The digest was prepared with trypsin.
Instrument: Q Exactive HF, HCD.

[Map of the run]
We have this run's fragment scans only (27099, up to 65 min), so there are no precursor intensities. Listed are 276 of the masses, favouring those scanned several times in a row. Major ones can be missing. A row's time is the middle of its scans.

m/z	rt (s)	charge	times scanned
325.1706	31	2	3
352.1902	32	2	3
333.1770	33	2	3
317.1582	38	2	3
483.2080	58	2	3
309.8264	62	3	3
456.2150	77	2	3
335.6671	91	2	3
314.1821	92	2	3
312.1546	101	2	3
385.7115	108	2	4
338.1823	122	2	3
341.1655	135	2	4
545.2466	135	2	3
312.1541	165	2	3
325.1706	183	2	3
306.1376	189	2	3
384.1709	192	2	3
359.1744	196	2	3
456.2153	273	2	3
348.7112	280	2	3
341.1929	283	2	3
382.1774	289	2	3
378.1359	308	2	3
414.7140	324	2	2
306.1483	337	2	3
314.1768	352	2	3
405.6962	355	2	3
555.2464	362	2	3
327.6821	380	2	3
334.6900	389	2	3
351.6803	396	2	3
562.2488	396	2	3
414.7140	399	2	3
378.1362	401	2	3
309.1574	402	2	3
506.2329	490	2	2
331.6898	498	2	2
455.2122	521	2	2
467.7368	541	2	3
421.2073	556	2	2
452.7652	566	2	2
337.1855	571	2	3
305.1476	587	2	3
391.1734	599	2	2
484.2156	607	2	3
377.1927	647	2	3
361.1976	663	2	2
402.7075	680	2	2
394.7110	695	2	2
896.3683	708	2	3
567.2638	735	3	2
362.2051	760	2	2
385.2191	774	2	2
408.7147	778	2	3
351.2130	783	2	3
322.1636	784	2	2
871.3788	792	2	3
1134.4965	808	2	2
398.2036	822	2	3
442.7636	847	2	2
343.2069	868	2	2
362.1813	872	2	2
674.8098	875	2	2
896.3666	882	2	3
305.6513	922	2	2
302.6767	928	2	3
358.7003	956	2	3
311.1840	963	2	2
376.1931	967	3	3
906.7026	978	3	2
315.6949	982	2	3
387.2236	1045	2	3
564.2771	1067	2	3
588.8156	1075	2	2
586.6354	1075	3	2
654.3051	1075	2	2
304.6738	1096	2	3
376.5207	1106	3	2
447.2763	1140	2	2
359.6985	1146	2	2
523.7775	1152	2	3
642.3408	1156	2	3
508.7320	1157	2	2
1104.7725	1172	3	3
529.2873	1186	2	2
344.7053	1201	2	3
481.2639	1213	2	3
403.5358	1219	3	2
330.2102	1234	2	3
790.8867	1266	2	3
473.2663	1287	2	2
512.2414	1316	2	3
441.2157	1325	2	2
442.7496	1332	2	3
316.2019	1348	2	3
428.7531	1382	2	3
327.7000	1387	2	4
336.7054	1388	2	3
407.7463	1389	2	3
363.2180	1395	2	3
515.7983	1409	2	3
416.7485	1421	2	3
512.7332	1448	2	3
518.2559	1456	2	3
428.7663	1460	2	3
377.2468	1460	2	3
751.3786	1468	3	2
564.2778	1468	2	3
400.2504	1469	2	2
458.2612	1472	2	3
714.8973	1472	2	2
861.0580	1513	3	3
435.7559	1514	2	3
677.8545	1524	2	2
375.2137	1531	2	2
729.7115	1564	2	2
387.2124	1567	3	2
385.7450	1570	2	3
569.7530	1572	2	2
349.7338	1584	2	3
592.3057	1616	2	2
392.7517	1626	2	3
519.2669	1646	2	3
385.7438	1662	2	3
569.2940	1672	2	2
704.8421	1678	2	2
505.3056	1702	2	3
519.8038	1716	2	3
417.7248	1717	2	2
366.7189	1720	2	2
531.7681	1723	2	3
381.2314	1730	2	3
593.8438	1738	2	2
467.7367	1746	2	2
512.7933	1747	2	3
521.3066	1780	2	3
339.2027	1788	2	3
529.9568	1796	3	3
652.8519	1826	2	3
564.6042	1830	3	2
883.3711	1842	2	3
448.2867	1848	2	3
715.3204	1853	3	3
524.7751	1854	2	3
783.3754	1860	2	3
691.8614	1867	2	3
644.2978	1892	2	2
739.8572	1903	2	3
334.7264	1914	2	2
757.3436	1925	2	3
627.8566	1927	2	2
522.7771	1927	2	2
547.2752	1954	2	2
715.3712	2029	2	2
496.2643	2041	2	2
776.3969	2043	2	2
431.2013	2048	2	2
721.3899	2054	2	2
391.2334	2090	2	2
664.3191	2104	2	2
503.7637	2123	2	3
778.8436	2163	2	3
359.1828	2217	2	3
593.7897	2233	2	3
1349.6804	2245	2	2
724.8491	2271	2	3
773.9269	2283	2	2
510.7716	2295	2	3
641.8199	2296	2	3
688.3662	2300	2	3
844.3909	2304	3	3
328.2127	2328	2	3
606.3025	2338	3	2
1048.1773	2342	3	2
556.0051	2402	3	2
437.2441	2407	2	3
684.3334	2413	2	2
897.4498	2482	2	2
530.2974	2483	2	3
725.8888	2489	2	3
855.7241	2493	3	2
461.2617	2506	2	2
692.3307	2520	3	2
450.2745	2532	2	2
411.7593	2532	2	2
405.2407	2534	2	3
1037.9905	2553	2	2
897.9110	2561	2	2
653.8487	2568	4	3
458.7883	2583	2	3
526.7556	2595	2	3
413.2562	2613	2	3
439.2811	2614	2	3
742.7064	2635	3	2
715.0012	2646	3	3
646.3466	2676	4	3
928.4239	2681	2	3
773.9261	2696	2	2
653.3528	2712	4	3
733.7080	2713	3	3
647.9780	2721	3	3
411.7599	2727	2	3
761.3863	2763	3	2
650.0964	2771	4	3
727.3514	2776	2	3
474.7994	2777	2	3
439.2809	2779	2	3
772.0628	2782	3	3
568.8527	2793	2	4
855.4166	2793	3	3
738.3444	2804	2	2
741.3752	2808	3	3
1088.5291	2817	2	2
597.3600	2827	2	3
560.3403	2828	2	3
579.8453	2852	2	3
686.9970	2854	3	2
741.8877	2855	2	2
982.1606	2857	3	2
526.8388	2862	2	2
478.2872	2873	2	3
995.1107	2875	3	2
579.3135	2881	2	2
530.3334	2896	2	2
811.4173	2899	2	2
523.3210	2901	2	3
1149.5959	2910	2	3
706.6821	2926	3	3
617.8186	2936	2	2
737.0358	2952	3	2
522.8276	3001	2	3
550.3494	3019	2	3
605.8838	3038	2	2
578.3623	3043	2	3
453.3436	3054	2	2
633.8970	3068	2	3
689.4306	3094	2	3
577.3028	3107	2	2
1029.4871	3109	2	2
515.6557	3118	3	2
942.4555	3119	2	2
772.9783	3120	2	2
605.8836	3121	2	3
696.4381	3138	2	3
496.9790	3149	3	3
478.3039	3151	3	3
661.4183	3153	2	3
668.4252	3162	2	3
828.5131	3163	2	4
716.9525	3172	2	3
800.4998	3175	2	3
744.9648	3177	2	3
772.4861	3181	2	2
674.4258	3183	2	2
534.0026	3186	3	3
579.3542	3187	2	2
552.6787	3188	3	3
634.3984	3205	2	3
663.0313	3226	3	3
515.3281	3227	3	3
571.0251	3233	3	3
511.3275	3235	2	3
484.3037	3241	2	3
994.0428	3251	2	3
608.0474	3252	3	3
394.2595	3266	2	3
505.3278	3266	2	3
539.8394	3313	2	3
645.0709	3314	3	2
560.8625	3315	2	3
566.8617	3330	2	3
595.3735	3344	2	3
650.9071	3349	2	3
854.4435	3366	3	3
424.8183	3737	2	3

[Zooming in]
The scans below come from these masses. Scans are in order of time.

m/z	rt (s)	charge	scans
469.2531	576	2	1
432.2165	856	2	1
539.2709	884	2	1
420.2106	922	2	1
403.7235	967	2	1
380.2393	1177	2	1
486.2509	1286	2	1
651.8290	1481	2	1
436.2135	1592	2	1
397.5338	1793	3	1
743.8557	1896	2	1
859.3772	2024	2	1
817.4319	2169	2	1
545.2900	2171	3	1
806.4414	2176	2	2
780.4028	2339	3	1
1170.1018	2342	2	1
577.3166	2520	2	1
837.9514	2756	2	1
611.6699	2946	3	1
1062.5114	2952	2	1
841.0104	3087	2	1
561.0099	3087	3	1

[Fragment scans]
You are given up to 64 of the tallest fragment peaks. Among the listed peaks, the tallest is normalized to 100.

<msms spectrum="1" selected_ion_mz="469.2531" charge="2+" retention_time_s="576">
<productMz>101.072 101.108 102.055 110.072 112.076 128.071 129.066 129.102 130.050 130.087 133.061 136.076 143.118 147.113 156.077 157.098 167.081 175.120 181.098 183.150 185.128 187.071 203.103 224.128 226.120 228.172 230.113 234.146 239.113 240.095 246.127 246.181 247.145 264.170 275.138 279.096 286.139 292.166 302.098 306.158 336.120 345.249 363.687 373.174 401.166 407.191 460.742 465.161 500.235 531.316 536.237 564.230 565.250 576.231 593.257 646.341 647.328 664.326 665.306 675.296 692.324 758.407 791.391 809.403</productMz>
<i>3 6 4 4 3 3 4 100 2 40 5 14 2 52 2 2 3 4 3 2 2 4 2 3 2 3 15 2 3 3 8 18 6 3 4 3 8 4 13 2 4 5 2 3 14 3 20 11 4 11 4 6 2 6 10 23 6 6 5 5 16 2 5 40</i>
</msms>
Likeliest peptide: KYDGEVVK, almost certain, 99%
What each peak is: 101.108 -> a1, 102.055 -> E immonium, 129.102 -> y1-H2O, 130.087 -> y1-NH3, 136.076 -> Y immonium, 147.113 -> y1, 187.071 -> GE internal, 228.172 -> y2-H2O, 246.181 -> y2, 264.170 -> a2, 275.138 -> b2-NH3, 279.096 -> YD internal, 286.139 -> GEV internal, 292.166 -> b2, 302.098 -> DGE internal, 336.120 -> YDG internal, 345.249 -> y3, 401.166 -> DGEV internal, 407.191 -> b3, 460.742 -> precursor-NH3++, 465.161 -> YDGE internal, 531.316 -> y5, 576.231 -> b5-NH3, 593.257 -> b5, 646.341 -> y6, 664.326 -> a6, 675.296 -> b6-NH3, 692.324 -> b6, 791.391 -> b7, 809.403 -> y7

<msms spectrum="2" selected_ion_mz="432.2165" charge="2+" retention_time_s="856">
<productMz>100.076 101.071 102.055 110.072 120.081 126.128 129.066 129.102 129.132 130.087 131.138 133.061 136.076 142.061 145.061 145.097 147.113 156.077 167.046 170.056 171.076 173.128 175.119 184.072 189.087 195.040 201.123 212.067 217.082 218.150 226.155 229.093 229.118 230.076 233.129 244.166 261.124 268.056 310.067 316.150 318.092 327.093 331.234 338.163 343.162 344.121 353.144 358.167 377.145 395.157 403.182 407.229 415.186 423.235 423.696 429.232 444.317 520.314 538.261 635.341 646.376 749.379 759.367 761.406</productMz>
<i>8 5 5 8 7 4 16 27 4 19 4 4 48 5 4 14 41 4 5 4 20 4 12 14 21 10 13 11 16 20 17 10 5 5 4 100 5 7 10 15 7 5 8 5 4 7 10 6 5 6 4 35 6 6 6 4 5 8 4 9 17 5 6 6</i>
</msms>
Likeliest peptide: NNDIYPK, almost certain, 99%
What each peak is: 129.102 -> y1-H2O, 130.087 -> y1-NH3, 136.076 -> Y immonium, 147.113 -> y1, 201.123 -> DI-CO internal, 212.067 -> b2-NH3, 226.155 -> y2-H2O, 229.093 -> b2, 229.118 -> DI internal, 230.076 -> ND internal, 233.129 -> YP-CO internal, 244.166 -> y2, 261.124 -> YP internal, 327.093 -> b3-NH3, 343.162 -> NDI internal, 344.121 -> b3, 407.229 -> y3, 520.314 -> y4, 635.341 -> y5, 749.379 -> y6

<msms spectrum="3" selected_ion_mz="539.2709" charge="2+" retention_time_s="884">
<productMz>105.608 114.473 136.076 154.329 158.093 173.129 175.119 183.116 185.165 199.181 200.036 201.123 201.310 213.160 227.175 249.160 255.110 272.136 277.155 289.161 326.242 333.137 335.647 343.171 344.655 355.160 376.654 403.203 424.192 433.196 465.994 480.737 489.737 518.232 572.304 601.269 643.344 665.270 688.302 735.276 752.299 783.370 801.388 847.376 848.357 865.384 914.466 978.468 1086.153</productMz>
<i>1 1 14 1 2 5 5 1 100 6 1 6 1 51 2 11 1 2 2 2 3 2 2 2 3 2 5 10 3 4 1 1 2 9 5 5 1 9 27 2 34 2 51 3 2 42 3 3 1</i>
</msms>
Likeliest peptide: VILSM(+15.99)DNNR, almost certain, 99%
What each peak is: 158.093 -> y1-NH3, 173.129 -> LS-CO internal, 175.119 -> y1, 185.165 -> a2, 199.181 -> IL-CO internal, 201.123 -> LS internal, 213.160 -> b2, 227.175 -> IL internal, 272.136 -> y2-NH3, 289.161 -> y2, 326.242 -> b3, 333.137 -> y5++, 344.655 -> y6-CH4SO++, 376.654 -> y6++, 403.203 -> y3, 424.192 -> y7-H2O++, 433.196 -> y7++, 480.737 -> y8-H2O++, 489.737 -> y8++, 518.232 -> y4, 601.269 -> y5-CH4SO, 665.270 -> y5, 688.302 -> y6-CH4SO, 735.276 -> y6-NH3, 752.299 -> y6, 801.388 -> y7-CH4SO, 847.376 -> y7-H2O, 848.357 -> y7-NH3, 865.384 -> y7, 914.466 -> y8-CH4SO, 978.468 -> y8

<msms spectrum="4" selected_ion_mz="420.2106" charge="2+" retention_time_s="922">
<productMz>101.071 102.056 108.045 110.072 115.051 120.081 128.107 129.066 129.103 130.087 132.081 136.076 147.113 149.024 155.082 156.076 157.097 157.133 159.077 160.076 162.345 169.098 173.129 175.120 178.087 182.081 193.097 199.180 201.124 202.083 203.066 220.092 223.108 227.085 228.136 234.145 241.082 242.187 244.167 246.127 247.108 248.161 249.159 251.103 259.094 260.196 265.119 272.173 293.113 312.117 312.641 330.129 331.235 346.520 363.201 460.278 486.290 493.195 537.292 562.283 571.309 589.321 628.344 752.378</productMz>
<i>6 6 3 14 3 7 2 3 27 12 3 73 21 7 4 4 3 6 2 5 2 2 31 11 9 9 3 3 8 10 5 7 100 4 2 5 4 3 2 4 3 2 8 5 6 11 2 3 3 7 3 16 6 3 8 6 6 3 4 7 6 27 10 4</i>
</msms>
Likeliest peptide: SYEEAIK, almost certain, 99%
What each peak is: 102.056 -> E immonium, 129.103 -> y1-H2O, 130.087 -> y1-NH3, 136.076 -> Y immonium, 147.113 -> y1, 223.108 -> a2, 241.082 -> EE-H2O internal, 242.187 -> y2-H2O, 251.103 -> b2, 259.094 -> EE internal, 260.196 -> y2, 265.119 -> YE-CO internal, 293.113 -> YE internal, 312.117 -> EEA-H2O internal, 330.129 -> EEA internal, 331.235 -> y3, 460.278 -> y4, 493.195 -> YEEA internal, 571.309 -> y5-H2O, 589.321 -> y5, 752.378 -> y6

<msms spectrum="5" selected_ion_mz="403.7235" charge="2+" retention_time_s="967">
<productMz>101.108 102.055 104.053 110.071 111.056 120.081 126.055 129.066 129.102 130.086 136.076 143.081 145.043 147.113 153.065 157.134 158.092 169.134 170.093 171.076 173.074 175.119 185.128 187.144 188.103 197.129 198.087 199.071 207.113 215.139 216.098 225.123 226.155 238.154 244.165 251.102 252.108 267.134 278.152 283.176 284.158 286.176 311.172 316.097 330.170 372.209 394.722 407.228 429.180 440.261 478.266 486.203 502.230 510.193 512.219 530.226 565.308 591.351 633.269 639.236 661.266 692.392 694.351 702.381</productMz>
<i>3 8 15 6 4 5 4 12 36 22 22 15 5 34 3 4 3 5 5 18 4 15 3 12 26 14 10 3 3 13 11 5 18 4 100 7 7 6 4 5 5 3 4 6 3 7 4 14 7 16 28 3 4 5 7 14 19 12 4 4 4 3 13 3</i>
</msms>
Likeliest peptide: NTIAYPK, almost certain, 99%
What each peak is: 101.108 -> K immonium, 129.102 -> y1-H2O, 130.086 -> y1-NH3, 136.076 -> Y immonium, 147.113 -> y1, 157.134 -> IA-CO internal, 185.128 -> IA internal, 187.144 -> TI-CO internal, 188.103 -> a2, 197.129 -> TI-H2O internal, 198.087 -> b2-H2O, 199.071 -> b2-NH3, 215.139 -> TI internal, 216.098 -> b2, 226.155 -> y2-H2O, 244.165 -> y2, 286.176 -> TIA internal, 311.172 -> b3-H2O, 394.722 -> precursor-H2O++, 407.228 -> y3, 478.266 -> y4, 591.351 -> y5, 692.392 -> y6

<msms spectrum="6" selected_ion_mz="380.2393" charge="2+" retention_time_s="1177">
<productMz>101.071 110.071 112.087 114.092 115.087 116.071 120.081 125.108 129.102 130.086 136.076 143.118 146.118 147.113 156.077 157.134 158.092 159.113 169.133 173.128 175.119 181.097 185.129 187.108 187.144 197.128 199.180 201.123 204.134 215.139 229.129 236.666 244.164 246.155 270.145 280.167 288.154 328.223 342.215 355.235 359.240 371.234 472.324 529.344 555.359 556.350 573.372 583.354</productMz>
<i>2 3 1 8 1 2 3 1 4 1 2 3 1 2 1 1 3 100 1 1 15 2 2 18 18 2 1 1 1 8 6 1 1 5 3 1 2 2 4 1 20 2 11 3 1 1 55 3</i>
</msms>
Likeliest peptide: SVTIIAR, almost certain, 99%
What each peak is: 112.087 -> R-NH3 immonium, 157.134 -> IA-CO internal, 158.092 -> y1-NH3, 159.113 -> a2, 173.128 -> VT-CO internal, 175.119 -> y1, 185.129 -> IA internal, 187.108 -> b2, 187.144 -> TI-CO internal, 197.128 -> TI-H2O internal, 201.123 -> VT internal, 215.139 -> TI internal, 229.129 -> y2-NH3, 236.666 -> y4++, 246.155 -> y2, 270.145 -> b3-H2O, 288.154 -> b3, 328.223 -> TII internal, 342.215 -> y3-NH3, 359.240 -> y3, 371.234 -> precursor-H2O++, 472.324 -> y4, 555.359 -> y5-H2O, 556.350 -> y5-NH3, 573.372 -> y5

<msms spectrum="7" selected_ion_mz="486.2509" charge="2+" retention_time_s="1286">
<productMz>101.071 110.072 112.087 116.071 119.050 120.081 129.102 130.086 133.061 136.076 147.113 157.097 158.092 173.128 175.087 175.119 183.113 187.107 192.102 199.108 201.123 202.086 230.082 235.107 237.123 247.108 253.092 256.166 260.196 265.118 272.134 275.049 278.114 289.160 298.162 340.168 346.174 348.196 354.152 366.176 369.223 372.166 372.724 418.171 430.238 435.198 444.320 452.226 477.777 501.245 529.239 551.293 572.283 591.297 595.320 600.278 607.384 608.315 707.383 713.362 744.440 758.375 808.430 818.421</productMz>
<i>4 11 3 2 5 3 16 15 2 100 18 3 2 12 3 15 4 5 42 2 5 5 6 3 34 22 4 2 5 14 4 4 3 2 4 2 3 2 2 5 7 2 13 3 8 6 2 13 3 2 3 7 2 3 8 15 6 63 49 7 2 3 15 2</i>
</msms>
Likeliest peptide: YTVGVYNR, almost certain, 99%
What each peak is: 112.087 -> R-NH3 immonium, 129.102 -> VG-CO internal, 136.076 -> Y immonium, 157.097 -> VG internal, 158.092 -> y1-NH3, 173.128 -> TV-CO internal, 175.119 -> y1, 183.113 -> TV-H2O internal, 201.123 -> TV internal, 237.123 -> a2, 247.108 -> b2-H2O, 256.166 -> VGV internal, 265.118 -> b2, 272.134 -> y2-NH3, 278.114 -> YN internal, 289.160 -> y2, 346.174 -> b3-H2O, 435.198 -> y3-NH3, 452.226 -> y3, 551.293 -> y4, 608.315 -> y5, 707.383 -> y6, 808.430 -> y7

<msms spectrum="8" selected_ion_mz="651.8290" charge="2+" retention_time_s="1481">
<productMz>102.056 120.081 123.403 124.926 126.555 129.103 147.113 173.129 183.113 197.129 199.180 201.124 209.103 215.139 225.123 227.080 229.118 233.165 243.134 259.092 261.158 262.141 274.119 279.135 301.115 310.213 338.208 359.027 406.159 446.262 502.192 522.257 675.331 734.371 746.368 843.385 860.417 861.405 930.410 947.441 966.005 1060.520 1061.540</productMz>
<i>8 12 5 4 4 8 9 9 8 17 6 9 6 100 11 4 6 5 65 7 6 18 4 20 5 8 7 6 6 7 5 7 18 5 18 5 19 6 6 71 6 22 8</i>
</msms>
Likeliest peptide: ELISNANDAIDK, almost certain, 99%
What each peak is: 102.056 -> a1, 129.103 -> y1-H2O, 147.113 -> y1, 173.129 -> IS-CO internal, 183.113 -> IS-H2O internal, 201.124 -> IS internal, 215.139 -> a2, 225.123 -> b2-H2O, 229.118 -> ID internal, 243.134 -> b2, 262.141 -> y2, 301.115 -> AND internal, 338.208 -> b3-H2O, 446.262 -> y4, 522.257 -> y10-NH3++, 675.331 -> y6, 746.368 -> y7, 843.385 -> y8-NH3, 860.417 -> y8, 930.410 -> y9-NH3, 947.441 -> y9, 1060.520 -> y10

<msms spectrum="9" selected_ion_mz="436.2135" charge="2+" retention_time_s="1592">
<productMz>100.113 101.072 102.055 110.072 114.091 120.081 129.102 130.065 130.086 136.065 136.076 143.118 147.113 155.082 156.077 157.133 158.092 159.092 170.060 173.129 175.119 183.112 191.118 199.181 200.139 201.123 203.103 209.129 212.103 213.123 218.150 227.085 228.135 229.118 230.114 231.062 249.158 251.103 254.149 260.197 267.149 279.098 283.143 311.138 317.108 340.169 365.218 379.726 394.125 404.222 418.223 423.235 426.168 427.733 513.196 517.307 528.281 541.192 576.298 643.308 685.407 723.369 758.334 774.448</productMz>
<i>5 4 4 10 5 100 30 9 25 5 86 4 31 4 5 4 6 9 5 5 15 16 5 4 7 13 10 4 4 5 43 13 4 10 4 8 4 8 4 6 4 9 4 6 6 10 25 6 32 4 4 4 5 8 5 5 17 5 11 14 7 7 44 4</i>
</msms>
Likeliest peptide: IDDYFAK, almost certain, 99%
What each peak is: 120.081 -> F immonium, 129.102 -> y1-H2O, 130.086 -> y1-NH3, 136.076 -> Y immonium, 147.113 -> y1, 200.139 -> y2-H2O, 201.123 -> a2, 218.150 -> y2, 229.118 -> b2, 231.062 -> DD internal, 251.103 -> DY-CO internal, 279.098 -> DY internal, 283.143 -> YF-CO internal, 311.138 -> YF internal, 365.218 -> y3, 394.125 -> DDY internal, 426.168 -> DYF internal, 528.281 -> y4, 541.192 -> DDYF internal, 643.308 -> y5, 758.334 -> y6

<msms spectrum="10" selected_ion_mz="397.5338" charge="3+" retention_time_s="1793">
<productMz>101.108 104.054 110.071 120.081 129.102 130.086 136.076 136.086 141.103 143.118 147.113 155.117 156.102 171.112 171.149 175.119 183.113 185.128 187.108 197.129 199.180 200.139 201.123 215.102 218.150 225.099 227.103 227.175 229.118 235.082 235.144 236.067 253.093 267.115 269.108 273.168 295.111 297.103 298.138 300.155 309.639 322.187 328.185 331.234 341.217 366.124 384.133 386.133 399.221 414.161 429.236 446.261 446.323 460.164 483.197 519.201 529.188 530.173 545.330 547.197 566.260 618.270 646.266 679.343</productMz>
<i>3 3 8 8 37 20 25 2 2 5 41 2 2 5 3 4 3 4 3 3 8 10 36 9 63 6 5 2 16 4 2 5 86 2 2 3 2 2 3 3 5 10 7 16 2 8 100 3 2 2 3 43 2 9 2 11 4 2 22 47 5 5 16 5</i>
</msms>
Likeliest peptide: DHMYVVDIAK, almost certain, 99%
What each peak is: 101.108 -> K immonium, 104.054 -> M immonium, 110.071 -> H immonium, 129.102 -> y1-H2O, 130.086 -> y1-NH3, 136.076 -> Y immonium, 147.113 -> y1, 185.128 -> IA internal, 187.108 -> VD-CO internal, 200.139 -> y2-H2O, 201.123 -> y2-NH3, 215.102 -> VD internal, 218.150 -> y2, 225.099 -> a2, 229.118 -> DI internal, 235.082 -> b2-H2O, 253.093 -> b2, 267.115 -> MY-CO internal, 269.108 -> HM internal, 273.168 -> y5++, 295.111 -> MY internal, 300.155 -> DIA internal, 328.185 -> VDI internal, 331.234 -> y3, 366.124 -> b3-H2O, 384.133 -> b3, 399.221 -> VDIA internal, 429.236 -> y4-NH3, 446.261 -> y4, 519.201 -> a4, 529.188 -> b4-H2O, 545.330 -> y5, 547.197 -> b4, 618.270 -> a5, 646.266 -> b5

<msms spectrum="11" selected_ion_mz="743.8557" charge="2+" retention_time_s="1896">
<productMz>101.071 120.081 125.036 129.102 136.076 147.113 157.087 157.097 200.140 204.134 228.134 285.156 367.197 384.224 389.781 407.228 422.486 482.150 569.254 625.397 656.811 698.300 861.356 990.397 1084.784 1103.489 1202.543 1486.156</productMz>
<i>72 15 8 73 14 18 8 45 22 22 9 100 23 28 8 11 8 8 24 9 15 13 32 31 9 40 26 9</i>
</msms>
Likeliest peptide: GVQVIEYESDYGK, almost certain, 99%
What each peak is: 101.071 -> Q immonium, 129.102 -> a2, 136.076 -> Y immonium, 147.113 -> y1, 157.097 -> b2, 200.140 -> VQ-CO internal, 204.134 -> y2, 228.134 -> VQ internal, 285.156 -> b3, 367.197 -> y3, 384.224 -> b4, 569.254 -> y5, 656.811 -> y11-H2O++, 698.300 -> y6, 861.356 -> y7, 990.397 -> y8, 1103.489 -> y9, 1202.543 -> y10

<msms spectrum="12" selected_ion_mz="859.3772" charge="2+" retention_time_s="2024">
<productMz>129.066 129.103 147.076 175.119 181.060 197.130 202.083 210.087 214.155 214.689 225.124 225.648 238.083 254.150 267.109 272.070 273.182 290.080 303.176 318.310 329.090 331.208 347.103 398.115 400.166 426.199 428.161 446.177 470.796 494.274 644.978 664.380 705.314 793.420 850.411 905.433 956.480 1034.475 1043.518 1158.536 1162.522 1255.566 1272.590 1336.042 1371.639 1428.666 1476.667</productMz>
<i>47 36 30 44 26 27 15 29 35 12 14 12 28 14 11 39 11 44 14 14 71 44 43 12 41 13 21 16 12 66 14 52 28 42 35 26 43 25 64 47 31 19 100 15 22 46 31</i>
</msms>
Likeliest peptide: EC(+57.02)GINDSYEGVYGVR, more likely than not, 75%
What each peak is: 175.119 -> y1, 272.070 -> b2-H2O, 290.080 -> b2, 329.090 -> b3-H2O, 331.208 -> y3, 347.103 -> b3, 494.274 -> y4, 1371.639 -> y12, 1428.666 -> y13

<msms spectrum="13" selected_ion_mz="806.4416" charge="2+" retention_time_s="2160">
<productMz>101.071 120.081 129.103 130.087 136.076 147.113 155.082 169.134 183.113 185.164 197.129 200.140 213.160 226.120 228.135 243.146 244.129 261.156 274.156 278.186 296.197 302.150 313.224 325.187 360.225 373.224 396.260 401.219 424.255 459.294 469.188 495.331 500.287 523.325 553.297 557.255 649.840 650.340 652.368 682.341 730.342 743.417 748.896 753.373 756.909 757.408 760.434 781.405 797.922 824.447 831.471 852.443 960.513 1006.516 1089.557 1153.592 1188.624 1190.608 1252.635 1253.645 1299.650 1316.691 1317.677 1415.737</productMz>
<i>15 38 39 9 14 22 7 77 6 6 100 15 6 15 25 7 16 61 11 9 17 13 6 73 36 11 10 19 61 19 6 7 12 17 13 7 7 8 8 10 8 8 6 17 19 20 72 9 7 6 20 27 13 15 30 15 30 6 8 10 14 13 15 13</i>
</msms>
Likeliest peptide: VPVQVEEAPGFVVNK, almost certain, 99%
What each peak is: 101.071 -> Q immonium, 120.081 -> F immonium, 129.103 -> y1-H2O, 130.087 -> y1-NH3, 147.113 -> y1, 155.082 -> PG internal, 169.134 -> a2, 197.129 -> b2, 200.140 -> VQ-CO internal, 226.120 -> APG internal, 228.135 -> VQ internal, 243.146 -> y2-H2O, 244.129 -> y2-NH3, 261.156 -> y2, 278.186 -> b3-H2O, 296.197 -> b3, 302.150 -> PGF internal, 325.187 -> PVQ internal, 360.225 -> y3, 396.260 -> a4, 401.219 -> PGFV internal, 424.255 -> b4, 459.294 -> y4, 495.331 -> a5, 500.287 -> PGFVV internal, 523.325 -> b5, 553.297 -> PVQVE internal, 649.840 -> y12-H2O++, 650.340 -> y12-NH3++, 652.368 -> b6, 682.341 -> PVQVEE internal, 743.417 -> y7-NH3, 756.909 -> y14++, 757.408 -> y14++ isotope, 760.434 -> y7, 781.405 -> b7, 797.922 -> precursor-NH3++, 824.447 -> a8, 831.471 -> y8, 852.443 -> b8, 960.513 -> y9, 1006.516 -> b10, 1089.557 -> y10, 1153.592 -> b11, 1188.624 -> y11, 1299.650 -> y12-NH3, 1316.691 -> y12, 1415.737 -> y13

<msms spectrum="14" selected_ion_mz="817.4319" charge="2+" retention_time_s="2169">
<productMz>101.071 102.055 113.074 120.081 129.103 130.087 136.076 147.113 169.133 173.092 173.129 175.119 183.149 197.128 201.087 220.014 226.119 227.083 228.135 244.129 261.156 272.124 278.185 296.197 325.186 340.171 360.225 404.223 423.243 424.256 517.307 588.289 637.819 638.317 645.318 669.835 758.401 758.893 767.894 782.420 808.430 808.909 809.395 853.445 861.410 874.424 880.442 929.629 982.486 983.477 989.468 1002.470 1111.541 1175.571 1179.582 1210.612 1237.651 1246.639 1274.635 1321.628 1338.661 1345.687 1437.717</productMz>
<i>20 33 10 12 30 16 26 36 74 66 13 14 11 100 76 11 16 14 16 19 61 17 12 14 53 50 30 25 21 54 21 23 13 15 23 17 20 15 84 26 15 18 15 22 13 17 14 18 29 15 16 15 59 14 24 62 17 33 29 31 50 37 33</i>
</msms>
Against scan 13, this peptide measures about 21.98 Da heavier. The peaks in common include that scan's b2, b3, b4, y1, y2 and y3. Moved by the same mass: scan 13's b8 to 874.424, b11 to 1175.571, y9 to 982.486, y10 to 1111.541, y11 to 1210.612.
Likeliest peptide: VPVQVEEAPGFVVNK plus a sodium ion in place of a proton (+21.982 Da), site not determined, highly likely, 90%
What each peak is: 101.071 -> Q immonium, 102.055 -> E immonium, 120.081 -> F immonium, 129.103 -> y1-H2O, 130.087 -> y1-NH3, 147.113 -> y1, 169.133 -> a2, 197.128 -> b2, 226.119 -> APG internal, 228.135 -> VQ internal, 244.129 -> y2-NH3, 261.156 -> y2, 278.185 -> b3-H2O, 296.197 -> b3, 325.186 -> PVQ internal, 360.225 -> y3, 424.256 -> b4, 669.835 -> y12++, 758.893 -> y14-H2O++, 767.894 -> y14++, 808.430 -> precursor-H2O++, 808.909 -> precursor-NH3++, 874.424 -> b8, 982.486 -> y9, 1111.541 -> y10, 1175.571 -> b11, 1210.612 -> y11, 1246.639 -> a12, 1274.635 -> b12, 1321.628 -> y12-NH3, 1338.661 -> y12, 1437.717 -> y13

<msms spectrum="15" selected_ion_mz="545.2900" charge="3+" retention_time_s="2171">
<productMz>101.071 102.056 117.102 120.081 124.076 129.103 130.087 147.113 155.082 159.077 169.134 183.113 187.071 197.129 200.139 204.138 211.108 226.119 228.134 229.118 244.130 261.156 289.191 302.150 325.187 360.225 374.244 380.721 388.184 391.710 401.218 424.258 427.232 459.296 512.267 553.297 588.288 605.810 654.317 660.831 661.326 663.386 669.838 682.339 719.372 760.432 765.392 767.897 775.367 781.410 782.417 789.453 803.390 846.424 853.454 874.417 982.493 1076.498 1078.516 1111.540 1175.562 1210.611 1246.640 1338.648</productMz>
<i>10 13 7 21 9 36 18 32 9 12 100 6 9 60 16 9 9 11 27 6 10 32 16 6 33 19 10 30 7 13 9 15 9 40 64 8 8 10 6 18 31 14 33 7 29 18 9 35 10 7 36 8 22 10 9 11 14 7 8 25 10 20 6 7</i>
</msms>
Same neutral mass and time as scan 14, whose y2, y3, y9, y10, y11, y12, y12++ and y14++ recur. So this is probably the same peptide, although on its own this scan gives no match.
Likeliest peptide: no confident match

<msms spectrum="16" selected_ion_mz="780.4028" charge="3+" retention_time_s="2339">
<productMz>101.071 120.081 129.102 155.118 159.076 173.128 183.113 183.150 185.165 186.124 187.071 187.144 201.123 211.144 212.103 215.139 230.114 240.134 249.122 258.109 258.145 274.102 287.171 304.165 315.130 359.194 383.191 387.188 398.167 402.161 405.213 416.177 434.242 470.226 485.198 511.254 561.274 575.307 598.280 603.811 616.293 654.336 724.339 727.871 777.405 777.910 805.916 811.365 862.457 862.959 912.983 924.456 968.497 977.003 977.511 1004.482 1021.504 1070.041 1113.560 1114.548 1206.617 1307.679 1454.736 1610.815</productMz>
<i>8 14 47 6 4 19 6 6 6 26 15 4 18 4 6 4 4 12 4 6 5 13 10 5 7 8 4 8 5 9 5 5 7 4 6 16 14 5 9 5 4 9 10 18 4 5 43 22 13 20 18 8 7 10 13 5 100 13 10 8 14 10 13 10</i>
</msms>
Likeliest peptide: LSGEQTIGVFTGKPLSYGGSQGR, almost certain, 99%
What each peak is: 101.071 -> Q immonium, 120.081 -> F immonium, 159.076 -> TG internal, 173.128 -> a2, 183.113 -> b2-H2O, 183.150 -> PL-CO internal, 186.124 -> GK internal, 187.071 -> GE internal, 187.144 -> TI-CO internal, 201.123 -> b2, 211.144 -> PL internal, 212.103 -> QT-H2O internal, 215.139 -> TI internal, 230.114 -> QT internal, 240.134 -> b3-H2O, 249.122 -> FT internal, 258.109 -> EQ internal, 258.145 -> b3, 274.102 -> SGE internal, 287.171 -> TGK internal, 304.165 -> GVF internal, 315.130 -> GEQ internal, 359.194 -> a4, 387.188 -> b4, 402.161 -> SGEQ internal, 405.213 -> GVFT internal, 416.177 -> GEQT internal, 434.242 -> FTGK internal, 511.254 -> y10++, 561.274 -> y6, 575.307 -> y11++, 598.280 -> b6-H2O, 603.811 -> y12++, 616.293 -> b6, 654.336 -> y13++, 724.339 -> y7, 727.871 -> y14++, 777.405 -> y15++, 777.910 -> y15++ isotope, 805.916 -> y16++, 811.365 -> y8, 862.457 -> y17++, 862.959 -> y17++ isotope, 912.983 -> y18++, 924.456 -> y9, 968.497 -> y19-NH3++, 977.003 -> y19++, 977.511 -> y19++ isotope, 1004.482 -> y10-NH3, 1021.504 -> y10, 1070.041 -> y21++, 1113.560 -> y22++, 1206.617 -> y12, 1307.679 -> y13, 1454.736 -> y14, 1610.815 -> y16

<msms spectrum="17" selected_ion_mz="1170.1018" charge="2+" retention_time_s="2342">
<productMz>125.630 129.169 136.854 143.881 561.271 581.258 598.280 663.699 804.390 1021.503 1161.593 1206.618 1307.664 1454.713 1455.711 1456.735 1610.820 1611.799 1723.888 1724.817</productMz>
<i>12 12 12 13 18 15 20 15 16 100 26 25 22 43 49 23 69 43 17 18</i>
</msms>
The same neutral mass as scan 16, at another charge and at about the same time. Shared peaks include scan 16's y6, y10, y12, y13 and y16.
Likeliest peptide: LSGEQTIGVFTGKPLSYGGSQGR, highly likely, 90%
What each peak is: 561.271 -> y6, 598.280 -> b6-H2O, 1021.503 -> y10, 1161.593 -> precursor-NH3++, 1206.618 -> y12, 1307.664 -> y13, 1610.820 -> y16

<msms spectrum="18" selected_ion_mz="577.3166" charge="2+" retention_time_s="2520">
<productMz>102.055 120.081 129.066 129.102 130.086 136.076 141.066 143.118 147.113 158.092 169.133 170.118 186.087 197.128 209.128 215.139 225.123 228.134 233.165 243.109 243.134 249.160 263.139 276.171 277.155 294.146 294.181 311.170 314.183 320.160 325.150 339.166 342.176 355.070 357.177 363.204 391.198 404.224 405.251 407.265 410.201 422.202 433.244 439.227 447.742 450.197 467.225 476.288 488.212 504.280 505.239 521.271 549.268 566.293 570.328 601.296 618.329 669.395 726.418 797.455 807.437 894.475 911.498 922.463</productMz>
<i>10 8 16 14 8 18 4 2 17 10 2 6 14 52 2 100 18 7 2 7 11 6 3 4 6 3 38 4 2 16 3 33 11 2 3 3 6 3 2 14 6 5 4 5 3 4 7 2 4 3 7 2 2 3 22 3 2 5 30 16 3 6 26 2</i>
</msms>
Likeliest peptide: EINAGVYIFK, almost certain, 99%
What each peak is: 102.055 -> a1, 120.081 -> F immonium, 129.066 -> AG internal, 129.102 -> y1-H2O, 130.086 -> y1-NH3, 136.076 -> Y immonium, 147.113 -> y1, 158.092 -> NA-CO internal, 186.087 -> NA internal, 215.139 -> a2, 225.123 -> b2-H2O, 228.134 -> IN internal, 243.109 -> NAG internal, 243.134 -> b2, 263.139 -> VY internal, 276.171 -> y2-H2O, 277.155 -> y2-NH3, 294.181 -> y2, 320.160 -> GVY internal, 339.166 -> b3-H2O, 342.176 -> NAGV internal, 357.177 -> b3, 391.198 -> AGVY internal, 407.265 -> y3, 410.201 -> b4-H2O, 433.244 -> GVYI internal, 447.742 -> y8-NH3++, 467.225 -> b5-H2O, 504.280 -> y9-NH3++, 566.293 -> b6-H2O, 570.328 -> y4, 669.395 -> y5, 726.418 -> y6, 797.455 -> y7, 894.475 -> y8-NH3, 911.498 -> y8

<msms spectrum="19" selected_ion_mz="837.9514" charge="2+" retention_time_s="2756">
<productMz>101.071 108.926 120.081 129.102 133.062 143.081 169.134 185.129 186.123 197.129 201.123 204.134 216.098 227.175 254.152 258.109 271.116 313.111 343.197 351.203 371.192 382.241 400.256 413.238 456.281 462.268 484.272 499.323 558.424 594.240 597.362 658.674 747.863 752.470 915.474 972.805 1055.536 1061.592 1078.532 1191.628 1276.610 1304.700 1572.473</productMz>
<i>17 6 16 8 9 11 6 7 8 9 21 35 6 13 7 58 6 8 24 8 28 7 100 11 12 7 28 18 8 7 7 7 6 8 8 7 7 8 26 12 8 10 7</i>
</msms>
Likeliest peptide: AADILIYDSDVVPVGK, almost certain, 99%
What each peak is: 129.102 -> y1-H2O, 143.081 -> b2, 169.134 -> VP-CO internal, 186.123 -> y2-H2O, 197.129 -> VP internal, 204.134 -> y2, 227.175 -> IL internal, 254.152 -> PVG internal, 258.109 -> b3, 343.197 -> a4, 371.192 -> b4, 400.256 -> y4, 413.238 -> ADIL internal, 456.281 -> a5, 484.272 -> b5, 499.323 -> y5, 597.362 -> b6, 915.474 -> y9, 1078.532 -> y10, 1191.628 -> y11, 1304.700 -> y12

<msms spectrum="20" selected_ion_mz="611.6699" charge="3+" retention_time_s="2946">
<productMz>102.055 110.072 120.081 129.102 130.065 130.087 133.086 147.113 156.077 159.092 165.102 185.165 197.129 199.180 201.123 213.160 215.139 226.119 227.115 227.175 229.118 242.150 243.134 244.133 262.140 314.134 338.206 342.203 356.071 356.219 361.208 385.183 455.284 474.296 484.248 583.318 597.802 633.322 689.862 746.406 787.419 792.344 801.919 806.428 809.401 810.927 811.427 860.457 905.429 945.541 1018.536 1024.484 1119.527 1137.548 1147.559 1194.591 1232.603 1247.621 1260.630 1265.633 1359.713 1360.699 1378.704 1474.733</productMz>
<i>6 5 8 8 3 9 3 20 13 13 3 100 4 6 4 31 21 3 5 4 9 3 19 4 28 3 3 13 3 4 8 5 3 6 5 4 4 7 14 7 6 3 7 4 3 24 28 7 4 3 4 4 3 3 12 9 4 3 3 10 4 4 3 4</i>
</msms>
Likeliest peptide: LVEIIAGLNTPTDIVDK, carrying a sodium ion in place of a proton (+21.982 Da) at an undetermined site, highly likely, 90%
What each peak is: 102.055 -> E immonium, 129.102 -> y1-H2O, 130.087 -> y1-NH3, 147.113 -> y1, 185.165 -> a2, 199.180 -> II-CO internal, 201.123 -> VE-CO internal, 213.160 -> b2, 215.139 -> EI-CO internal, 227.175 -> II internal, 229.118 -> VE internal, 242.150 -> IAG internal, 243.134 -> EI internal, 262.140 -> y2, 338.206 -> EII-H2O internal, 342.203 -> b3, 356.219 -> EII internal, 361.208 -> y3, 455.284 -> b4, 474.296 -> y4, 597.802 -> y11++, 633.322 -> y12++, 689.862 -> y13++, 746.406 -> y14++, 801.919 -> y15-H2O++, 809.401 -> y7, 810.927 -> y15++, 811.427 -> y15++ isotope, 860.457 -> y16++, 1024.484 -> y9, 1194.591 -> y11, 1247.621 -> y12-H2O, 1265.633 -> y12, 1359.713 -> b13, 1360.699 -> y13-H2O

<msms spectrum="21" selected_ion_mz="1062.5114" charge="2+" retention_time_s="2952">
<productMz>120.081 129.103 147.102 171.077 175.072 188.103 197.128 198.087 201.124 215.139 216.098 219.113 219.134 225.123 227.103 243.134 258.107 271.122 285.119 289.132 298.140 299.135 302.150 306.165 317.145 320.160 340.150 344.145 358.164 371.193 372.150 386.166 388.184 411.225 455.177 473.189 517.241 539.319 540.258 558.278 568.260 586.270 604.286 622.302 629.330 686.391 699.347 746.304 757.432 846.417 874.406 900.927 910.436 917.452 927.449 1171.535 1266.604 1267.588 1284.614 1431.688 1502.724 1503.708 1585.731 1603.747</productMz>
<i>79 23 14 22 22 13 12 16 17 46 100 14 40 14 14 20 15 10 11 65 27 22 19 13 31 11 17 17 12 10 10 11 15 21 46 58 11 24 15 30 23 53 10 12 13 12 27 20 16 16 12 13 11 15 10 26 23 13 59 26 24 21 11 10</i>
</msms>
Likeliest peptide: ELDDIC(+57.02)KPEAIFATNTSSL, almost certain, 99%
What each peak is: 120.081 -> F immonium, 175.072 -> SS internal, 188.103 -> TN-CO internal, 198.087 -> TN-H2O internal, 201.124 -> y2-H2O, 215.139 -> a2, 216.098 -> TN internal, 219.113 -> FA internal, 219.134 -> y2, 225.123 -> b2-H2O, 227.103 -> PE internal, 243.134 -> b2, 289.132 -> C(+57.02)K internal, 298.140 -> PEA internal, 299.135 -> TNT-H2O internal, 302.150 -> FAT-H2O internal, 306.165 -> y3, 317.145 -> TNT internal, 320.160 -> FAT internal, 340.150 -> b3-H2O, 344.145 -> LDD internal, 358.164 -> b3, 388.184 -> ATNT internal, 411.225 -> PEAI internal, 455.177 -> b4-H2O, 473.189 -> b4, 517.241 -> DIC(+57.02)K internal, 558.278 -> a5, 568.260 -> b5-H2O, 586.270 -> b5, 604.286 -> y6-H2O, 622.302 -> y6, 629.330 -> PEAIFA internal, 746.304 -> b6, 874.406 -> b7, 900.927 -> b16-H2O++, 1171.535 -> b10, 1266.604 -> b11-H2O, 1267.588 -> b11-NH3, 1284.614 -> b11, 1431.688 -> b12, 1502.724 -> b13, 1585.731 -> b14-H2O, 1603.747 -> b14

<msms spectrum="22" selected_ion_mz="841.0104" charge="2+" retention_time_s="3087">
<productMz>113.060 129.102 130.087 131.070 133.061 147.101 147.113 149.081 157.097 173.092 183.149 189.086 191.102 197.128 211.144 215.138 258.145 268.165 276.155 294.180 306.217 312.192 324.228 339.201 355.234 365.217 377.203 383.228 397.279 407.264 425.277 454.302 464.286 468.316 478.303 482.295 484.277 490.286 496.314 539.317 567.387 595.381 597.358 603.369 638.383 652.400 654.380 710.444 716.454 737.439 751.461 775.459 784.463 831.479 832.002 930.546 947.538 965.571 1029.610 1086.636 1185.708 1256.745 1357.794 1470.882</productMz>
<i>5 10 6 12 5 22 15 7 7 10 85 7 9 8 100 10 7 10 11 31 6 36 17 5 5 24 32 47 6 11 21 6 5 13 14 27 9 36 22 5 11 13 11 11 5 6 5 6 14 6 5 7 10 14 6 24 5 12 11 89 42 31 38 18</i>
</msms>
Likeliest peptide: LPLTAVGVVDLIITEK, almost certain, 99%
What each peak is: 129.102 -> y1-H2O, 130.087 -> y1-NH3, 147.113 -> y1, 157.097 -> VG internal, 173.092 -> TA internal, 183.149 -> a2, 197.128 -> LT-H2O internal, 211.144 -> b2, 215.138 -> LT internal, 258.145 -> y2-H2O, 276.155 -> y2, 294.180 -> PLT-H2O internal, 306.217 -> b3-H2O, 312.192 -> PLT internal, 324.228 -> b3, 355.234 -> VGVV internal, 377.203 -> y3, 383.228 -> PLTA internal, 397.279 -> a4, 407.264 -> b4-H2O, 425.277 -> b4, 468.316 -> a5, 478.303 -> b5-H2O, 482.295 -> PLTAV internal, 490.286 -> y4, 496.314 -> b5, 539.317 -> PLTAVG internal, 567.387 -> a6, 595.381 -> b6, 603.369 -> y5, 652.400 -> b7, 716.454 -> y6, 751.461 -> b8, 775.459 -> y15-H2O++, 784.463 -> y15++, 831.479 -> y7, 832.002 -> precursor-H2O++, 930.546 -> y8, 965.571 -> b10, 1029.610 -> y9, 1086.636 -> y10, 1185.708 -> y11, 1256.745 -> y12, 1357.794 -> y13, 1470.882 -> y14

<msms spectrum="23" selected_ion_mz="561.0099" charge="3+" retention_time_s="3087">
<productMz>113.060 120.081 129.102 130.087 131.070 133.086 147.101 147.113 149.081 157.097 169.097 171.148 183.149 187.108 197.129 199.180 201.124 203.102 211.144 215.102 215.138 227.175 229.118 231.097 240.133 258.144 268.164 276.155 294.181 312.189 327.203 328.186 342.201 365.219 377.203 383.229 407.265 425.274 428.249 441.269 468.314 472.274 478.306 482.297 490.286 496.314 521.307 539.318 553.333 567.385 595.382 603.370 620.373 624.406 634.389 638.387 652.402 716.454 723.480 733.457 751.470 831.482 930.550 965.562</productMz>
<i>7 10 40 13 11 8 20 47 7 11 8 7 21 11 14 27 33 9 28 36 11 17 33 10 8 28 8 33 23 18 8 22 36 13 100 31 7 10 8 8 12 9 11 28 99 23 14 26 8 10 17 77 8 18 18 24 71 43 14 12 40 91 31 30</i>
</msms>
The same neutral mass as scan 22, in a different charge state and at about the same time. The peaks in common include that scan's y1, y2, y3, y4, y5, y6, y7 and y8.
Likeliest peptide: LPLTAVGVVDLIITEK, almost certain, 98%
What each peak is: 129.102 -> y1-H2O, 130.087 -> y1-NH3, 147.113 -> y1, 157.097 -> VG internal, 183.149 -> a2, 187.108 -> VD-CO internal, 197.129 -> LT-H2O internal, 199.180 -> LI-CO internal, 201.124 -> DL-CO internal, 203.102 -> TE-CO internal, 211.144 -> b2, 215.102 -> VD internal, 215.138 -> LT internal, 227.175 -> LI internal, 229.118 -> DL internal, 231.097 -> TE internal, 258.144 -> y2-H2O, 276.155 -> y2, 294.181 -> PLT-H2O internal, 312.189 -> PLT internal, 327.203 -> AVGV internal, 328.186 -> VDL internal, 342.201 -> DLI internal, 377.203 -> y3, 383.229 -> PLTA internal, 407.265 -> b4-H2O, 425.274 -> b4, 441.269 -> VDLI internal, 468.314 -> a5, 472.274 -> y4-H2O, 478.306 -> b5-H2O, 482.297 -> PLTAV internal, 490.286 -> y4, 496.314 -> b5, 539.318 -> PLTAVG internal, 567.385 -> a6, 595.382 -> b6, 603.370 -> y5, 624.406 -> a7, 634.389 -> b7-H2O, 652.402 -> b7, 716.454 -> y6, 723.480 -> a8, 733.457 -> b8-H2O, 751.470 -> b8, 831.482 -> y7, 930.550 -> y8, 965.562 -> b10

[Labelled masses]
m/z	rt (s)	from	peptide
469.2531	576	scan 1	KYDGEVVK
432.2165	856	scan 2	NNDIYPK
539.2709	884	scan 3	VILSM(+15.99)DNNR
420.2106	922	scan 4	SYEEAIK
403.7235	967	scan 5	NTIAYPK
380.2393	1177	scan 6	SVTIIAR
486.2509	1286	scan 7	YTVGVYNR
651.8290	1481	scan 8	ELISNANDAIDK
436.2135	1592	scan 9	IDDYFAK
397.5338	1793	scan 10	DHMYVVDIAK
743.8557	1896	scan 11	GVQVIEYESDYGK
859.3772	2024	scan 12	EC(+57.02)GINDSYEGVYGVR (uncertain)
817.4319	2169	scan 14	VPVQVEEAPGFVVNK with a sodium ion in place of a proton (+21.982 Da); the site is not settled
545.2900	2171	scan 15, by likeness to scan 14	VPVQVEEAPGFVVNK with a sodium ion in place of a proton (+21.982 Da) (unlocalised)
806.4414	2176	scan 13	VPVQVEEAPGFVVNK
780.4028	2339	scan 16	LSGEQTIGVFTGKPLSYGGSQGR
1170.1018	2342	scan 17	LSGEQTIGVFTGKPLSYGGSQGR
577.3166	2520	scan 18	EINAGVYIFK
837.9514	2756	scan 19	AADILIYDSDVVPVGK
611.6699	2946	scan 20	LVEIIAGLNTPTDIVDK with a sodium ion in place of a proton (+21.982 Da) (unlocalised)
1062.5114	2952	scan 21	ELDDIC(+57.02)KPEAIFATNTSSL
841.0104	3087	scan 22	LPLTAVGVVDLIITEK
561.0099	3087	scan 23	LPLTAVGVVDLIITEK